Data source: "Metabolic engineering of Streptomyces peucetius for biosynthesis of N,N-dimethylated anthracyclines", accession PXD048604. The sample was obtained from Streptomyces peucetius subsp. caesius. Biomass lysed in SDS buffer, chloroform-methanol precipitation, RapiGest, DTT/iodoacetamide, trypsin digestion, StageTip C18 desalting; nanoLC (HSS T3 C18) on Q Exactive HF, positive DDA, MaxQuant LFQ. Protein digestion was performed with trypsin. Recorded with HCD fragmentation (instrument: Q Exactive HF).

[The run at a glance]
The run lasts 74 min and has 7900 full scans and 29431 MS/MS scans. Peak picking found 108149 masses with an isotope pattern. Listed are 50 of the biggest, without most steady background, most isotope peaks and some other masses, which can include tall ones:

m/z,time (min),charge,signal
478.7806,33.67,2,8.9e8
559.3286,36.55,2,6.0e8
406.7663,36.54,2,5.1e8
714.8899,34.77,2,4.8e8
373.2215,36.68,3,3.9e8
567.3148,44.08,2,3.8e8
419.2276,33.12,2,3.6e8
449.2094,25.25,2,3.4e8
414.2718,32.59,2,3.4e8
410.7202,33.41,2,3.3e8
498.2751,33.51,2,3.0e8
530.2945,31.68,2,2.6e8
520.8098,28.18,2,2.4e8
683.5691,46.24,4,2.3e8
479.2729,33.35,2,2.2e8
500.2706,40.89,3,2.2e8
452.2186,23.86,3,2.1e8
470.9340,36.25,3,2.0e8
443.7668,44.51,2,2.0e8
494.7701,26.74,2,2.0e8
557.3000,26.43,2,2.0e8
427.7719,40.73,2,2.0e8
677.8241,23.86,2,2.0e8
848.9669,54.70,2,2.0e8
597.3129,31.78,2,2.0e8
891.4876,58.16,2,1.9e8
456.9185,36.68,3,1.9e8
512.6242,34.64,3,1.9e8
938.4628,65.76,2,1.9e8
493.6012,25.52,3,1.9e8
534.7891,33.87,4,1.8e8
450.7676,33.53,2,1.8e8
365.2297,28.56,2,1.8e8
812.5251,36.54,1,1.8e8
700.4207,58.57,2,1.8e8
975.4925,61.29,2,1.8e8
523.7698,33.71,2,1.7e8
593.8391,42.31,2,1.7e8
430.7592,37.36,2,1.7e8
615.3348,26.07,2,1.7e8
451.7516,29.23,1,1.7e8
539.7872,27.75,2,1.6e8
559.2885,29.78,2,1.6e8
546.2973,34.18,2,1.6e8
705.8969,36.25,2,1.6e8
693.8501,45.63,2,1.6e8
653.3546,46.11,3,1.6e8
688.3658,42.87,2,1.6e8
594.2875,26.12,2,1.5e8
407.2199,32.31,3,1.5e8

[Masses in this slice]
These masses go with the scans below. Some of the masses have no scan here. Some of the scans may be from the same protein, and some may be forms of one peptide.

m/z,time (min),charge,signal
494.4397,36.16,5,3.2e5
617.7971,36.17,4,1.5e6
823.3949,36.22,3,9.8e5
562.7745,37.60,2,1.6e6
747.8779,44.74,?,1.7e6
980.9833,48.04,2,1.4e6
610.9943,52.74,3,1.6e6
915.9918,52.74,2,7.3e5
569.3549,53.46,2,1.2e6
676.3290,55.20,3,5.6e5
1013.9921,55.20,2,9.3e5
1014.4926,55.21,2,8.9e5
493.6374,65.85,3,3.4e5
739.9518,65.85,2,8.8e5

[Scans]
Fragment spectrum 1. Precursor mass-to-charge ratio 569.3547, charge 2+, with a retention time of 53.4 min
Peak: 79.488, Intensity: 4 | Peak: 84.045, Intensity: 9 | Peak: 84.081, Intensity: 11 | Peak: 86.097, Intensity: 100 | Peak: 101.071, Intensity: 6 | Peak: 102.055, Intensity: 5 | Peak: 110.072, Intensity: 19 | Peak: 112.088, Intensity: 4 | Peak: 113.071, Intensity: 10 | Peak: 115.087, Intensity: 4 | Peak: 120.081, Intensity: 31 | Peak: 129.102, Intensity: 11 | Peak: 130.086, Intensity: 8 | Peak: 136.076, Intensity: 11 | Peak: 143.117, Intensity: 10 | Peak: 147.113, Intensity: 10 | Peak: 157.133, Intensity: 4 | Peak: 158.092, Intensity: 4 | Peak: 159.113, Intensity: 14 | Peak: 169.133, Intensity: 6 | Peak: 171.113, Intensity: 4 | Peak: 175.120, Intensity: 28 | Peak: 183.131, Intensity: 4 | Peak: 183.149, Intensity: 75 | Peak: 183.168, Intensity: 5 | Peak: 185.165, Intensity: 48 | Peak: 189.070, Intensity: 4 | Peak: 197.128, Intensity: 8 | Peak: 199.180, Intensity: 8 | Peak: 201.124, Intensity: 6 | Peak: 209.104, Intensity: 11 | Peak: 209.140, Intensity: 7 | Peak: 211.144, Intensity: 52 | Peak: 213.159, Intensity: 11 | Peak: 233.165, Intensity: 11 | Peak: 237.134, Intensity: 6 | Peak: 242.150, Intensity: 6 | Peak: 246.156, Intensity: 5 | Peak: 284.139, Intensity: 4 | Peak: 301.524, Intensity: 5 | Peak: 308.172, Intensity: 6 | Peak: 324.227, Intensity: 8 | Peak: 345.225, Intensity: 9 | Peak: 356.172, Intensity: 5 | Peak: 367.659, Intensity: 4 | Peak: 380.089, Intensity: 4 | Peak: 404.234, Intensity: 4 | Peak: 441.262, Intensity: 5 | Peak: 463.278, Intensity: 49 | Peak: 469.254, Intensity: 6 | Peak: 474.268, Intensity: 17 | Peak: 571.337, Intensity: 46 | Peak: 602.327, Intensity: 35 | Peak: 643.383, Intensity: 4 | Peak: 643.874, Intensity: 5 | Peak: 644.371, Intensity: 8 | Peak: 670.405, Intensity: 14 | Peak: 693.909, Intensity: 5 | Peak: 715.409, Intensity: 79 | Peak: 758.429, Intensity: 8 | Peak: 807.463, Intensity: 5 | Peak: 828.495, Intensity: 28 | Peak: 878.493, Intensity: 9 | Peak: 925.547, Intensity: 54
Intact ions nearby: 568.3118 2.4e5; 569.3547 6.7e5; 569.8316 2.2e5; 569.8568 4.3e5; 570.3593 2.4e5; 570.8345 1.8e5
Annotated peaks:
imm. E-H2O	84.045
imm. L/I	86.097
imm. Q	101.071
imm. E	102.055
imm. R-NH3	112.088
internal VA-CO	143.117
y1-NH3	158.092
internal VP-CO	169.133
internal VA	171.113
y1	175.120
internal PL-CO	183.149
a2	185.165
internal VP	197.128
internal PL	211.144
b2	213.159
internal LQ	242.150
y2	246.156
internal PLL	324.227
y3	345.225
y8(2+)	463.278
y4	474.268
y5	602.327
y6	715.409
y7	828.495
y8	925.547
Putative IDs:
* IVPLLQEVAR (confidence 99%)

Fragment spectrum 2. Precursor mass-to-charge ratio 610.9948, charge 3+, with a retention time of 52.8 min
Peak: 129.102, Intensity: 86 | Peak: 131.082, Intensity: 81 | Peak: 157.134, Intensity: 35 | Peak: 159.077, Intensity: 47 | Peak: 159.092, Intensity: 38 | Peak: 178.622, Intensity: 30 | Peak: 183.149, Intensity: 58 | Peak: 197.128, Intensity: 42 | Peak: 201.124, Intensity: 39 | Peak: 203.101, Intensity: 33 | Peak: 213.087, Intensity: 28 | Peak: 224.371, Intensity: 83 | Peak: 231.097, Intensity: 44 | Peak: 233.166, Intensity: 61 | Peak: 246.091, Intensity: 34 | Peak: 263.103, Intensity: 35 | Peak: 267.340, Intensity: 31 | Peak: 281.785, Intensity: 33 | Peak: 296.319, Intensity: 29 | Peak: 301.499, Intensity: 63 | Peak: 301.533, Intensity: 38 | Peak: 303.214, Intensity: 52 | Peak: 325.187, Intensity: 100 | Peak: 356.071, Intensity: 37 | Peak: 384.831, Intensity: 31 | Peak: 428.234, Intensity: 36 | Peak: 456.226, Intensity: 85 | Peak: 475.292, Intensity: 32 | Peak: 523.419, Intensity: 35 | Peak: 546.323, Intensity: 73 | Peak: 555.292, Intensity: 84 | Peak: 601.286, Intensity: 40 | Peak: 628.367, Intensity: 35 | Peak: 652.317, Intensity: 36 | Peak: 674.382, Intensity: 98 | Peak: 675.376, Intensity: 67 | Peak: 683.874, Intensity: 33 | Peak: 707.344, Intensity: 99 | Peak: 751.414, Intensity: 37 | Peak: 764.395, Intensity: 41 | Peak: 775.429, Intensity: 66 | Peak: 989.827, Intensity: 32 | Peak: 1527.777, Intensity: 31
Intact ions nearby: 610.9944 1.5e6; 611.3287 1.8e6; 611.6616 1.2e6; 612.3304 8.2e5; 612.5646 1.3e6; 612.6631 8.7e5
Annotated peaks:
y1-H2O	129.102
a2	131.082
b2	159.077
y2-NH3	201.124
internal PLN	325.187
internal PLNM	456.226
y5	475.292
y6	546.323
internal PLNMV	555.292
y8	674.382
y9	775.429
Putative IDs:
* SAPLNMVITETGAASAVAK (confidence 90%)
Source protein: Glyceraldehyde-3-phosphate dehydrogenase (OGH68_33080, A0ABY6IJC7)

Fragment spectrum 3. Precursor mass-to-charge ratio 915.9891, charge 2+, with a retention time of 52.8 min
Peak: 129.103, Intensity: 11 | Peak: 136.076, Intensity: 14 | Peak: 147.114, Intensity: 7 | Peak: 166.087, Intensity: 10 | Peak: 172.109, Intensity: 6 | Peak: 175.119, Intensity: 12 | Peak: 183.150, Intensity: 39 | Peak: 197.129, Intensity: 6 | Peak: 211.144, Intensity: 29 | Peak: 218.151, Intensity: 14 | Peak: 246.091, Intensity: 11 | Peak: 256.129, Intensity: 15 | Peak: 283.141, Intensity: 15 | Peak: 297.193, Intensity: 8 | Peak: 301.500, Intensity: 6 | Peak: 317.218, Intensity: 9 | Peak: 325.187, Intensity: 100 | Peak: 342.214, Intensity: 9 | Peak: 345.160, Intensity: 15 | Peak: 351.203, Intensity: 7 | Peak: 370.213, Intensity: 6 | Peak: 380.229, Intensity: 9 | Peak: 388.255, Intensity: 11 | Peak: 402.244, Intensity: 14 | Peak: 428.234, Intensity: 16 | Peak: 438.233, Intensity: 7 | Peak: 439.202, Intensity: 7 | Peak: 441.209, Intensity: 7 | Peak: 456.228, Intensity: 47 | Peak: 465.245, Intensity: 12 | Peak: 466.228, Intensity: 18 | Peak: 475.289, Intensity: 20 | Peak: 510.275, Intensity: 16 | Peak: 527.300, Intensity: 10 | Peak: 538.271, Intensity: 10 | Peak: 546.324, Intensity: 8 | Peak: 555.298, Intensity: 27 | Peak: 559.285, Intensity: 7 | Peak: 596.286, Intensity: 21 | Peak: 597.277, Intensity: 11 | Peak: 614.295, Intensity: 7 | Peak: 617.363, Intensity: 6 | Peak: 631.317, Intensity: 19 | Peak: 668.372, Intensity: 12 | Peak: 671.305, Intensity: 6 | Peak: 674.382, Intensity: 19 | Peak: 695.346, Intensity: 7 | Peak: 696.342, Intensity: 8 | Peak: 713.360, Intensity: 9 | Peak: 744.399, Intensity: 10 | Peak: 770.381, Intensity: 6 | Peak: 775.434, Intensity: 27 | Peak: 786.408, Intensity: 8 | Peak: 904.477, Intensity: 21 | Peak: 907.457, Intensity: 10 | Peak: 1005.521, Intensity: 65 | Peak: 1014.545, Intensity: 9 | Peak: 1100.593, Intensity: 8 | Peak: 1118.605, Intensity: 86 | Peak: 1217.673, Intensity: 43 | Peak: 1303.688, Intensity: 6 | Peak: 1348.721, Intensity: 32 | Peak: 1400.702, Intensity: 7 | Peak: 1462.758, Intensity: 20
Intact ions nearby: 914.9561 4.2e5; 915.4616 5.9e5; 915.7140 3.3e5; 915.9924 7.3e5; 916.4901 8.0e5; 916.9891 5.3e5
The same neutral mass as scan 2, at another charge and at about the same time. Shared peaks include that scan's y5, y6, y8 and y9.
Annotated peaks:
y1-H2O	129.103
y1	147.114
internal PL-CO	183.150
internal PL	211.144
y2	218.151
internal NM	246.091
b3	256.129
y3	317.218
internal PLN	325.187
internal NMV	345.160
b4-H2O	351.203
y4	388.255
internal PLNM	456.228
b5-H2O	465.245
b5-NH3	466.228
y5	475.289
y6	546.324
internal PLNMV	555.298
b6-H2O	596.286
b6-NH3	597.277
b6	614.295
y7	617.363
y8	674.382
b7-H2O	695.346
b7-NH3	696.342
b7	713.360
y9	775.434
y10	904.477
y11	1005.521
y12-H2O	1100.593
y12	1118.605
y13	1217.673
y14	1348.721
y15	1462.758
Putative IDs:
* SAPLNMVITETGAASAVAK (confidence 99%)
Source protein: Glyceraldehyde-3-phosphate dehydrogenase (OGH68_33080, A0ABY6IJC7)

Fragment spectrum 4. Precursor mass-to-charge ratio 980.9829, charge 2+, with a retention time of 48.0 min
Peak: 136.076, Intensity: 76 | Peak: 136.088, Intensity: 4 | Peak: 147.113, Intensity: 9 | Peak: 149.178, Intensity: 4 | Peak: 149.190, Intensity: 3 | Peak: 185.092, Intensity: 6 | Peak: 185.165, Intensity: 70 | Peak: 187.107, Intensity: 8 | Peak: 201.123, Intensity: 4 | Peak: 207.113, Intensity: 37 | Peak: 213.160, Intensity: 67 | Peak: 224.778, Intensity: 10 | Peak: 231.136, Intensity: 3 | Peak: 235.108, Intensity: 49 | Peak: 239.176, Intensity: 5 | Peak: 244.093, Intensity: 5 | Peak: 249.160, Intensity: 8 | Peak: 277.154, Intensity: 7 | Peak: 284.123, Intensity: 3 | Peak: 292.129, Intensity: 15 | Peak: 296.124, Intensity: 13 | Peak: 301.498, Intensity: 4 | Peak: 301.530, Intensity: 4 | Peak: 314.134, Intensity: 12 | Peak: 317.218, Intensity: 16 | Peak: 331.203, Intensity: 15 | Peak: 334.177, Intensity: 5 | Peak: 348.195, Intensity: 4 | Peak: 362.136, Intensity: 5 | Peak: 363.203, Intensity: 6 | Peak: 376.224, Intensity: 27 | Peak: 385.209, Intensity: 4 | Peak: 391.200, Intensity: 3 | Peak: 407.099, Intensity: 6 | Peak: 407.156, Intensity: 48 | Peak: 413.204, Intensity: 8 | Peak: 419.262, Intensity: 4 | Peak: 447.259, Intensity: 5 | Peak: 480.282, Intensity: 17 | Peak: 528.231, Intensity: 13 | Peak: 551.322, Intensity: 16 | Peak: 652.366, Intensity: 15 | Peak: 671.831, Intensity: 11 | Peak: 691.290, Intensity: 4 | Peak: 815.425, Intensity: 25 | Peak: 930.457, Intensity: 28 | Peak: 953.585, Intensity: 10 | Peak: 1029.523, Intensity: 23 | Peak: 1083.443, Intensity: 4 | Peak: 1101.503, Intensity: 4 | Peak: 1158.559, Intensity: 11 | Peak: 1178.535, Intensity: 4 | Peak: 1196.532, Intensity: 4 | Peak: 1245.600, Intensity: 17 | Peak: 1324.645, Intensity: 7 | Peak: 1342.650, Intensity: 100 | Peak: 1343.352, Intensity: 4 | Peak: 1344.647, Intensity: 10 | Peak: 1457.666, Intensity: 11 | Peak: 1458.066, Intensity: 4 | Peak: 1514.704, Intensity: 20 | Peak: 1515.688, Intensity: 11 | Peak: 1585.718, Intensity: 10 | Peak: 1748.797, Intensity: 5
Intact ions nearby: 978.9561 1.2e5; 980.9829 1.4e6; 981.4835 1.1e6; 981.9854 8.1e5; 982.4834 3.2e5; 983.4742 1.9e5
Annotated peaks:
imm. Y	136.076
y1	147.113
internal PS	185.092
a2	185.165
internal YA-CO	207.113
b2	213.160
internal YA	235.108
internal AGD	244.093
internal IY-CO	249.160
internal IY	277.154
internal YAG	292.129
internal PSE-H2O	296.124
internal PSE	314.134
y3	317.218
internal YGI	334.177
b3	376.224
internal YAGD	407.156
internal PSEV	413.204
a4	419.262
b4	447.259
y4	480.282
internal PSEVD	528.231
y5	551.322
y6	652.366
y12(2+)	671.831
internal PSEVDY	691.290
y7	815.425
y8	930.457
y9	1029.523
y10	1158.559
y11	1245.600
y12-H2O	1324.645
y12	1342.650
y13	1457.666
y14	1514.704
y15	1585.718
y16	1748.797
Putative IDs:
* VIYAGDPSEVDYTAYGIK (confidence 99%)
Source protein: Glyceraldehyde-3-phosphate dehydrogenase (OGH68_33080, A0ABY6IJC7)

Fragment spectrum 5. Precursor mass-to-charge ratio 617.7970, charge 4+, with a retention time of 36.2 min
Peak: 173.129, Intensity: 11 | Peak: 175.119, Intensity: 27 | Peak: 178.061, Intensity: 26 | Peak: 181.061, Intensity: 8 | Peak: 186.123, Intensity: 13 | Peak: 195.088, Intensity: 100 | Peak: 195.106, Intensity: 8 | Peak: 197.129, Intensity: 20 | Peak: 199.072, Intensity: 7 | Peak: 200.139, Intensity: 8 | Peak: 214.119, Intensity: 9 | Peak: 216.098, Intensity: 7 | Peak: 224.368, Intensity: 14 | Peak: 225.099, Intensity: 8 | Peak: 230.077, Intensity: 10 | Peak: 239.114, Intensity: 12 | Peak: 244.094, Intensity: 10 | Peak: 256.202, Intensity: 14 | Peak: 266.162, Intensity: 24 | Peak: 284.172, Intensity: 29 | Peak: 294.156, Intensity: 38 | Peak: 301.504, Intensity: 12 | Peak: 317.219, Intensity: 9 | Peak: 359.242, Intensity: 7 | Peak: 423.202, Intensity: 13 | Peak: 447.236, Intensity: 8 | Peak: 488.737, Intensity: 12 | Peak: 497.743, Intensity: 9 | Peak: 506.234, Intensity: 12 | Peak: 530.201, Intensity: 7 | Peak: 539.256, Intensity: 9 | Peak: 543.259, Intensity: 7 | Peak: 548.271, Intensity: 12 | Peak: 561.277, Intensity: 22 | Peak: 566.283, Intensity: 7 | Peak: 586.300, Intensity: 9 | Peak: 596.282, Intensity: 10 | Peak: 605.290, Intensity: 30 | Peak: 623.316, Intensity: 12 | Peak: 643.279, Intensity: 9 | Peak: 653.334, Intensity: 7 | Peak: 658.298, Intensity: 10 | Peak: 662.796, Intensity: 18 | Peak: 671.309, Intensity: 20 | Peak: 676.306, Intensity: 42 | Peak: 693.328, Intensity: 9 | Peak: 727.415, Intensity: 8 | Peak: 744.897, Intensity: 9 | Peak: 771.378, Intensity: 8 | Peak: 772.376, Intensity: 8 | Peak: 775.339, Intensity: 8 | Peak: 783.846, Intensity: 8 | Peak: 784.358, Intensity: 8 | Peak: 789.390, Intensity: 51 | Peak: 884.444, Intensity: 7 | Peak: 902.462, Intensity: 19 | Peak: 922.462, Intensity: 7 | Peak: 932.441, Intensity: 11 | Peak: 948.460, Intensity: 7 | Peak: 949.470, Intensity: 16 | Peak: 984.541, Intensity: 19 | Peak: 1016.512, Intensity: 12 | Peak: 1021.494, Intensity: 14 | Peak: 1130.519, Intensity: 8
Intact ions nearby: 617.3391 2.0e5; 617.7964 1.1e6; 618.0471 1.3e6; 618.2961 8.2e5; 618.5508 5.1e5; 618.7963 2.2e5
Annotated peaks:
b2	195.088
internal TN	216.098
internal HS	225.099
internal ND	230.077
internal DQ	244.094
a3	266.162
y2	284.172
b3	294.156
b4	423.202
y3	447.236
b9-H2O(2+)	488.737
b9(2+)	497.743
b5-H2O	506.234
internal DNYH	530.201
b10-H2O(2+)	539.256
b10(2+)	548.271
y4	561.277
b11-H2O(2+)	596.282
b11(2+)	605.290
b6	623.316
y5-H2O	658.298
b12(2+)	662.796
y5	676.306
y6-H2O	771.378
y6-NH3	772.376
b14-NH3(2+)	775.339
b14(2+)	783.846
y6	789.390
y7	902.462
y8	1016.512
Putative IDs:
* GHVETVHSFTNDQNLLDNYHK (confidence 99%)
Source protein: Glyceraldehyde-3-phosphate dehydrogenase (OGH68_33080, A0ABY6IJC7)

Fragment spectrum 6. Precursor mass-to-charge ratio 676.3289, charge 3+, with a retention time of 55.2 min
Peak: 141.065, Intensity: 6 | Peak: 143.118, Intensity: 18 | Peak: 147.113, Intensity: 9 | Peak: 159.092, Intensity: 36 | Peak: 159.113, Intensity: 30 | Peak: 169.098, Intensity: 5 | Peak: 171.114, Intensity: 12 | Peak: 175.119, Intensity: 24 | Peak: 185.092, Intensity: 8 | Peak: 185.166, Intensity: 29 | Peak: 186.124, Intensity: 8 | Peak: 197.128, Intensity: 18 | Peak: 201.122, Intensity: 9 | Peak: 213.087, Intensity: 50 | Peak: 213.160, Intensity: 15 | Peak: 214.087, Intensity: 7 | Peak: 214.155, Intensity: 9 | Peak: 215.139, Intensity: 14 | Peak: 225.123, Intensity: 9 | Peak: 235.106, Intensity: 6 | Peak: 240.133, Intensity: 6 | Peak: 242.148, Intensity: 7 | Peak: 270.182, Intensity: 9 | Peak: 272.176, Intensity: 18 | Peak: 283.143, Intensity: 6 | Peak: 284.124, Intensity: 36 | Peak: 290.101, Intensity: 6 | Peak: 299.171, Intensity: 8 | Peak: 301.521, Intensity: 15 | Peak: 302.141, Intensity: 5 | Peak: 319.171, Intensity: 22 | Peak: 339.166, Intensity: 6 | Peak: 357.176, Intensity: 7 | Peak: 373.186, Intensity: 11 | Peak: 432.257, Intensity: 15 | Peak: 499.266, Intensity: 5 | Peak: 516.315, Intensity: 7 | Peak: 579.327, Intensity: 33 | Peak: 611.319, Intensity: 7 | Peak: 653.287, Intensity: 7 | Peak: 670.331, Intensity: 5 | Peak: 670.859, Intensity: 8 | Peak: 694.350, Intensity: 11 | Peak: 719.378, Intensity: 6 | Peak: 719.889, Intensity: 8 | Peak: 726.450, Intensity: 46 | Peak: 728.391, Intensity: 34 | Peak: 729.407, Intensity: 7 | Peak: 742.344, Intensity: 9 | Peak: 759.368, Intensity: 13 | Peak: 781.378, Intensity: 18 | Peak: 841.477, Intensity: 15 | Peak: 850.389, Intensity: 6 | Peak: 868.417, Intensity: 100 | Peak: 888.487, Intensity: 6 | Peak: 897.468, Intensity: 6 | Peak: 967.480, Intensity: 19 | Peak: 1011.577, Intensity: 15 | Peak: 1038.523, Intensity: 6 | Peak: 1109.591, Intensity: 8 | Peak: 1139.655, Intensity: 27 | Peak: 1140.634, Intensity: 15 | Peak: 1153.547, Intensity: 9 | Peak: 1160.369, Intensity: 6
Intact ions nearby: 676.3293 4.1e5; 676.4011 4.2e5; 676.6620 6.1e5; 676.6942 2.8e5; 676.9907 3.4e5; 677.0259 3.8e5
Annotated peaks:
y1	175.119
a2	214.155
b2-NH3	225.123
b2	242.148
internal APD	284.124
y3-NH3	302.141
y3	319.171
b3-H2O	339.166
b3	357.176
y4	432.257
y5	579.327
p-H2O(3+)	670.331
y6	694.350
b7-H2O	759.368
y7	781.378
y8	868.417
y9	967.480
y10	1038.523
y11	1153.547
Putative IDs:
* QIDFTTAPDAVSSDFIGSR (confidence 99%)
Source protein: Glyceraldehyde-3-phosphate dehydrogenase (OGH68_33080, A0ABY6IJC7)

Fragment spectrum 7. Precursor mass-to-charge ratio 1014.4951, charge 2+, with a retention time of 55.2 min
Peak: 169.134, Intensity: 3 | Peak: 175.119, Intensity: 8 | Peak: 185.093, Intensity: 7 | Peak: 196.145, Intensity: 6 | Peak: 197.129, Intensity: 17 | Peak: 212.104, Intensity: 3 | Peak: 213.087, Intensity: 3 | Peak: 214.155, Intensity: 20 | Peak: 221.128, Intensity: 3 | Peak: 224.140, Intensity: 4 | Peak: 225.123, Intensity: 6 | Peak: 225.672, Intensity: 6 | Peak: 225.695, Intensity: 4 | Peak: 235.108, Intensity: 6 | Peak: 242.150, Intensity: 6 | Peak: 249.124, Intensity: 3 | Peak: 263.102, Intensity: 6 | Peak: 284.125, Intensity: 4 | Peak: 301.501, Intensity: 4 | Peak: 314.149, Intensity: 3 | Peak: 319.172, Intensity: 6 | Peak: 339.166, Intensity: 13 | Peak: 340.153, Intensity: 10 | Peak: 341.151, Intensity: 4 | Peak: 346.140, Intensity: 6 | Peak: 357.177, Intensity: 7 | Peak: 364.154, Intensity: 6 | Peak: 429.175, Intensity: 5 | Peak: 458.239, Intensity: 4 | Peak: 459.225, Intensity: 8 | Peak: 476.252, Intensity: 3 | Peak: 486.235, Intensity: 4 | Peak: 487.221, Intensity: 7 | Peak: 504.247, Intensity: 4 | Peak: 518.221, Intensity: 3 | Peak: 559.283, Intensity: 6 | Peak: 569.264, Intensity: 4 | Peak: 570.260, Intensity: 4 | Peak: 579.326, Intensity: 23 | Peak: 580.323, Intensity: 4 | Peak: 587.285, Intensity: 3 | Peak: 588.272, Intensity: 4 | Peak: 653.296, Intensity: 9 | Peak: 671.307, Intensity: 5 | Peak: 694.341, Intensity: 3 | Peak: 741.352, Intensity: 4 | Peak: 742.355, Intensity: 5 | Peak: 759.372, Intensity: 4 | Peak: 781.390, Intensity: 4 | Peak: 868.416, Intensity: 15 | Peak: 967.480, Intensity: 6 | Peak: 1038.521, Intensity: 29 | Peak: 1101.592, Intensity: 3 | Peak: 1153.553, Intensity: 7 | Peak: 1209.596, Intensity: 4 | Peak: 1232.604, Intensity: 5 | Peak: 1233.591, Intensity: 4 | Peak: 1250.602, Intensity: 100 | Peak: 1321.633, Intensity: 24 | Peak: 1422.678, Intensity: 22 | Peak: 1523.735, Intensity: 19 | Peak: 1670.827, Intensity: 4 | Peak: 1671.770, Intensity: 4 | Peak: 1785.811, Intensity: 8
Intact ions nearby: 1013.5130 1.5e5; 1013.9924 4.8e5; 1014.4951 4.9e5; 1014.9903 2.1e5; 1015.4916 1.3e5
Annotated peaks:
y1	175.119
internal PD-CO	185.093
internal PD	213.087
a2	214.155
internal FT-CO	221.128
b2-H2O	224.140
b2-NH3	225.123
internal DF-CO	235.108
b2	242.150
internal FT	249.124
internal DF	263.102
internal APD	284.125
y3	319.172
b3-H2O	339.166
b3-NH3	340.153
b3	357.177
a4	476.252
b4-H2O	486.235
b4-NH3	487.221
b4	504.247
y5	579.326
b5-H2O	587.285
b5-NH3	588.272
y6	694.341
b7-H2O	759.372
y7	781.390
y8	868.416
y9	967.480
y10	1038.521
y11	1153.553
y12-H2O	1232.604
y12-NH3	1233.591
y12	1250.602
y13	1321.633
y14	1422.678
y15	1523.735
y16	1670.827
y17	1785.811
Putative IDs:
* QIDFTTAPDAVSSDFIGSR with an M+1 precursor (confidence 99%)
Source protein: Glyceraldehyde-3-phosphate dehydrogenase (OGH68_33080, A0ABY6IJC7)

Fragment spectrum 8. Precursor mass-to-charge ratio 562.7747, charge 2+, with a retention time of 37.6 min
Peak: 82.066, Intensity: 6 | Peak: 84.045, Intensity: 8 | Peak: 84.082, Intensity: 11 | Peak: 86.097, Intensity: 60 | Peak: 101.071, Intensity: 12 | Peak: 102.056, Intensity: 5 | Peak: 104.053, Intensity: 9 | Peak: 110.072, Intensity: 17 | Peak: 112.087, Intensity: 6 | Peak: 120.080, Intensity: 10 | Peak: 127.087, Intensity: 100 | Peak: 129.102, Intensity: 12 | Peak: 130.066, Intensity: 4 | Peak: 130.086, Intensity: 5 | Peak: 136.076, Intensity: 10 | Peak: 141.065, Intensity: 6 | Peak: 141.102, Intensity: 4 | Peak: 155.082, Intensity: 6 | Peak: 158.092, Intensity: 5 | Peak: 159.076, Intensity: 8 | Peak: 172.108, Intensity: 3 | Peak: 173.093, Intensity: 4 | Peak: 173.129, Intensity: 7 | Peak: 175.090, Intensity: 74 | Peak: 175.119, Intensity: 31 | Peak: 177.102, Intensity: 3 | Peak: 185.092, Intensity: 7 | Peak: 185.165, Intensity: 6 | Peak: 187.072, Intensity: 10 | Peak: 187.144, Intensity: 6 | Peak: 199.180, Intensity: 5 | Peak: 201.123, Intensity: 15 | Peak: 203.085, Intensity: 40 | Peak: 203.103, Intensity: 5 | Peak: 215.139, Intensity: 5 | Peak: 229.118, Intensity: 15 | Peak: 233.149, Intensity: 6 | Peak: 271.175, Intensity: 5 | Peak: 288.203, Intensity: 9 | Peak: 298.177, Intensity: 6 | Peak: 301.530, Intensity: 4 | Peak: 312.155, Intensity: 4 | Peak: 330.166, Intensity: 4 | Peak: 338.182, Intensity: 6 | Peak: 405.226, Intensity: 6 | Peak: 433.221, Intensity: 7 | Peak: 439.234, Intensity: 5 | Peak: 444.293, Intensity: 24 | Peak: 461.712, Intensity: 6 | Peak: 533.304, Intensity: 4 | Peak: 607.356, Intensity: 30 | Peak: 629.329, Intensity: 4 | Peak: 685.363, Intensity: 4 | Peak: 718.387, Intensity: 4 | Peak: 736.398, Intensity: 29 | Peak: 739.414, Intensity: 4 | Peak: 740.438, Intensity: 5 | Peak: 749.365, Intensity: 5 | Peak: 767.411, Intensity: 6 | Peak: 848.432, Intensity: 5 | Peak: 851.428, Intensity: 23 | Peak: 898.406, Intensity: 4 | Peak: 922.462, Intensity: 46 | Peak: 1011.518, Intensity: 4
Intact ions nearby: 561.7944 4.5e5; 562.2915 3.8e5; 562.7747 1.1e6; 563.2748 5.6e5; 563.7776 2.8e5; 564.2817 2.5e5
Annotated peaks:
imm. E-H2O	84.045
imm. L/I	86.097
imm. E	102.056
imm. M	104.053
imm. R-NH3	112.087
imm. Y	136.076
y1-NH3	158.092
internal AD-CO	159.076
a2	175.090
y1	175.119
internal AD	187.072
b2	203.085
y2-NH3	271.175
y2	288.203
y4	444.293
y5	607.356
y6-H2O	718.387
y6	736.398
y7	851.428
y8	922.462
Putative IDs:
* AMADEYGVLR (confidence 99%)
Source protein: Glyceraldehyde-3-phosphate dehydrogenase (OGH68_33080, A0ABY6IJC7)

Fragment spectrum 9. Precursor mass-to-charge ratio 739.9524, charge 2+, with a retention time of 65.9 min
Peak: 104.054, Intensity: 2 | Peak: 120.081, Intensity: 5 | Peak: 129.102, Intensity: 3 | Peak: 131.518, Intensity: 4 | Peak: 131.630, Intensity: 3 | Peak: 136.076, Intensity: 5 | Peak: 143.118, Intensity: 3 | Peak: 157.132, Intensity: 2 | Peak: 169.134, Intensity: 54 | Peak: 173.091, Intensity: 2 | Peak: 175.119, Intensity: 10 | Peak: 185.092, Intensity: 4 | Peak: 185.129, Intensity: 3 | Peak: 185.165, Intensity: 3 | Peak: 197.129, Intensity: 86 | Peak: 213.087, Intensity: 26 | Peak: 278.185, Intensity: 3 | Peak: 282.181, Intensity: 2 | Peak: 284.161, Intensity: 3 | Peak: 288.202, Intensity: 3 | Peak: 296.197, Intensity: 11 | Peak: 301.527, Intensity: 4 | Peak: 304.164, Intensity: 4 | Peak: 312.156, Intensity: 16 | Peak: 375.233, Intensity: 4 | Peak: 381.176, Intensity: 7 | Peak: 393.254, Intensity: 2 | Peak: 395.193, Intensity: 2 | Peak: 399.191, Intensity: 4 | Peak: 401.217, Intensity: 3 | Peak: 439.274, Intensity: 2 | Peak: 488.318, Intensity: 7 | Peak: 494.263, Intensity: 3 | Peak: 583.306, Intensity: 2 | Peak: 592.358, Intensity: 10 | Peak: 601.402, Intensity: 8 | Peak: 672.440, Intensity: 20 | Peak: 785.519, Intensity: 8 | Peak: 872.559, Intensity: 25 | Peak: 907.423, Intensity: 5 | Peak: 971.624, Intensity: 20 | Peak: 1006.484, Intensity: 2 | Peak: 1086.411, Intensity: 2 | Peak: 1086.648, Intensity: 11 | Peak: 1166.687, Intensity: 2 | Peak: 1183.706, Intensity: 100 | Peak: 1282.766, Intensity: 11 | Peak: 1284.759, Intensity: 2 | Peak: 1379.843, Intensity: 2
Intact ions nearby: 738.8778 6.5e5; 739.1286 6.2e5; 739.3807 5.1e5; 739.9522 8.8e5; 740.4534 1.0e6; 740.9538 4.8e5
Annotated peaks:
internal IA-CO	157.132
a2	169.134
y1	175.119
internal PD-CO	185.092
internal IA	185.129
b2	197.129
internal PD	213.087
b3-H2O	278.185
y2	288.202
b3	296.197
internal VPD	312.156
y3	375.233
b4	393.254
y4	488.318
internal PDVSIA	583.306
y11(2+)	592.358
y5	601.402
y6	672.440
y7	785.519
y8	872.559
y9	971.624
y10	1086.648
y11-NH3	1166.687
y11	1183.706
y12	1282.766
y13	1379.843
Putative IDs:
* VPVPDVSIAILSLR (confidence 99%)
Source protein: Glyceraldehyde-3-phosphate dehydrogenase (OGH68_33080, A0ABY6IJC7)

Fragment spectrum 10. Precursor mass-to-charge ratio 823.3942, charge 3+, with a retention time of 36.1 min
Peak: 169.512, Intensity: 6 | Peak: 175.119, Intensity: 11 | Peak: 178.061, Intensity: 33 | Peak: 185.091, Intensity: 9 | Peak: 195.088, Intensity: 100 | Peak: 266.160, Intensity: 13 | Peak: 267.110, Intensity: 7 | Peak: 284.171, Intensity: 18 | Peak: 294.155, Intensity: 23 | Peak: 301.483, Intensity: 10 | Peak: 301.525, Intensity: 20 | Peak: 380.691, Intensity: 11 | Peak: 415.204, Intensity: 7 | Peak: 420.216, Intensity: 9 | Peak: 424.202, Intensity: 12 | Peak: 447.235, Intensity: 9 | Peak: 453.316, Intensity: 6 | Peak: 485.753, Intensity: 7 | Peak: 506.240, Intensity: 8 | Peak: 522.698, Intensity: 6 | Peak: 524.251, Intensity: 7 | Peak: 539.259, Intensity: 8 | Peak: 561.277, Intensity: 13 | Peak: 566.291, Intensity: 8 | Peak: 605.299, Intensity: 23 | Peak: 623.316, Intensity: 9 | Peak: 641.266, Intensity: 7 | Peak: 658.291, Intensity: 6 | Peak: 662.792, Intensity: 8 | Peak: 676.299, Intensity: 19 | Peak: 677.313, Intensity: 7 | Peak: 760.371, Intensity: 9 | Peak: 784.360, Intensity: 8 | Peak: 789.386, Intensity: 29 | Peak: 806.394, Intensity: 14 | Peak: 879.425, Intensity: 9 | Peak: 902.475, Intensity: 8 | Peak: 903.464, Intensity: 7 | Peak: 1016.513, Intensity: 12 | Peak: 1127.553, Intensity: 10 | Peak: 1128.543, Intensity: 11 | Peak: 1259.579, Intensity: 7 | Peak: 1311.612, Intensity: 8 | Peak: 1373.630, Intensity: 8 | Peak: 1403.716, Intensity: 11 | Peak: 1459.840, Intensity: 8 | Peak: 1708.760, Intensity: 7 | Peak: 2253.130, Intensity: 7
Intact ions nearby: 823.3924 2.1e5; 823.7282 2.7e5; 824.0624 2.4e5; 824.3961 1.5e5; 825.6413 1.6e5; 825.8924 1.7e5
Same neutral mass as scan 5, at another charge and at about the same time. Recurring here: scan 5's b12(2+), y2, y3, y4, y5, y6, y7 and y8.
Annotated peaks:
b2	195.088
a3	266.160
y2	284.171
b3	294.155
b7(2+)	380.691
b8-H2O(2+)	415.204
b8(2+)	424.202
y3	447.235
b5-H2O	506.240
b5	524.251
b10-H2O(2+)	539.259
y4	561.277
b6-H2O	605.299
b6	623.316
y5-H2O	658.291
b12(2+)	662.792
y5	676.299
b7	760.371
y6	789.386
y7	902.475
y8	1016.513
y9-NH3	1127.553
y19-H2O(2+)	1128.543
y10	1259.579
y11	1373.630
y14	1708.760
Putative IDs:
* GHVETVHSFTNDQNLLDNYHK (confidence 99%)
Source protein: Glyceraldehyde-3-phosphate dehydrogenase (OGH68_33080, A0ABY6IJC7)

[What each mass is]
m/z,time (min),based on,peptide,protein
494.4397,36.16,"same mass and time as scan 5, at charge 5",GHVETVHSFTNDQNLLDNYHK,Glyceraldehyde-3-phosphate dehydrogenase (A0ABY6IJC7)
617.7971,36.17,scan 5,GHVETVHSFTNDQNLLDNYHK,Glyceraldehyde-3-phosphate dehydrogenase (A0ABY6IJC7)
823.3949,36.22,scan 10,GHVETVHSFTNDQNLLDNYHK,Glyceraldehyde-3-phosphate dehydrogenase (A0ABY6IJC7)
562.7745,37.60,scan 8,AMADEYGVLR,Glyceraldehyde-3-phosphate dehydrogenase (A0ABY6IJC7)
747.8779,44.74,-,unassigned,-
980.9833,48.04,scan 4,VIYAGDPSEVDYTAYGIK,Glyceraldehyde-3-phosphate dehydrogenase (A0ABY6IJC7)
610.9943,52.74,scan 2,SAPLNMVITETGAASAVAK,Glyceraldehyde-3-phosphate dehydrogenase (A0ABY6IJC7)
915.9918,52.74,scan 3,SAPLNMVITETGAASAVAK,Glyceraldehyde-3-phosphate dehydrogenase (A0ABY6IJC7)
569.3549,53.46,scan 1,IVPLLQEVAR,-
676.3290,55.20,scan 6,QIDFTTAPDAVSSDFIGSR,Glyceraldehyde-3-phosphate dehydrogenase (A0ABY6IJC7)
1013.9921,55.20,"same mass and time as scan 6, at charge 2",QIDFTTAPDAVSSDFIGSR,Glyceraldehyde-3-phosphate dehydrogenase (A0ABY6IJC7)
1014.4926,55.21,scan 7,QIDFTTAPDAVSSDFIGSR with an M+1 precursor,Glyceraldehyde-3-phosphate dehydrogenase (A0ABY6IJC7)
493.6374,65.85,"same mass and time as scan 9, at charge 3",VPVPDVSIAILSLR,Glyceraldehyde-3-phosphate dehydrogenase (A0ABY6IJC7)
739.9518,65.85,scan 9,VPVPDVSIAILSLR,Glyceraldehyde-3-phosphate dehydrogenase (A0ABY6IJC7)

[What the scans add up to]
- Scans 2, 3, 4, 5, 6, 7, 8, 9 and 10: 6 peptides of Glyceraldehyde-3-phosphate dehydrogenase (OGH68_33080, A0ABY6IJC7). These scans cover residues 210-227, 300-330, 337-355, 371-384 and 410-428 of its 481 residues.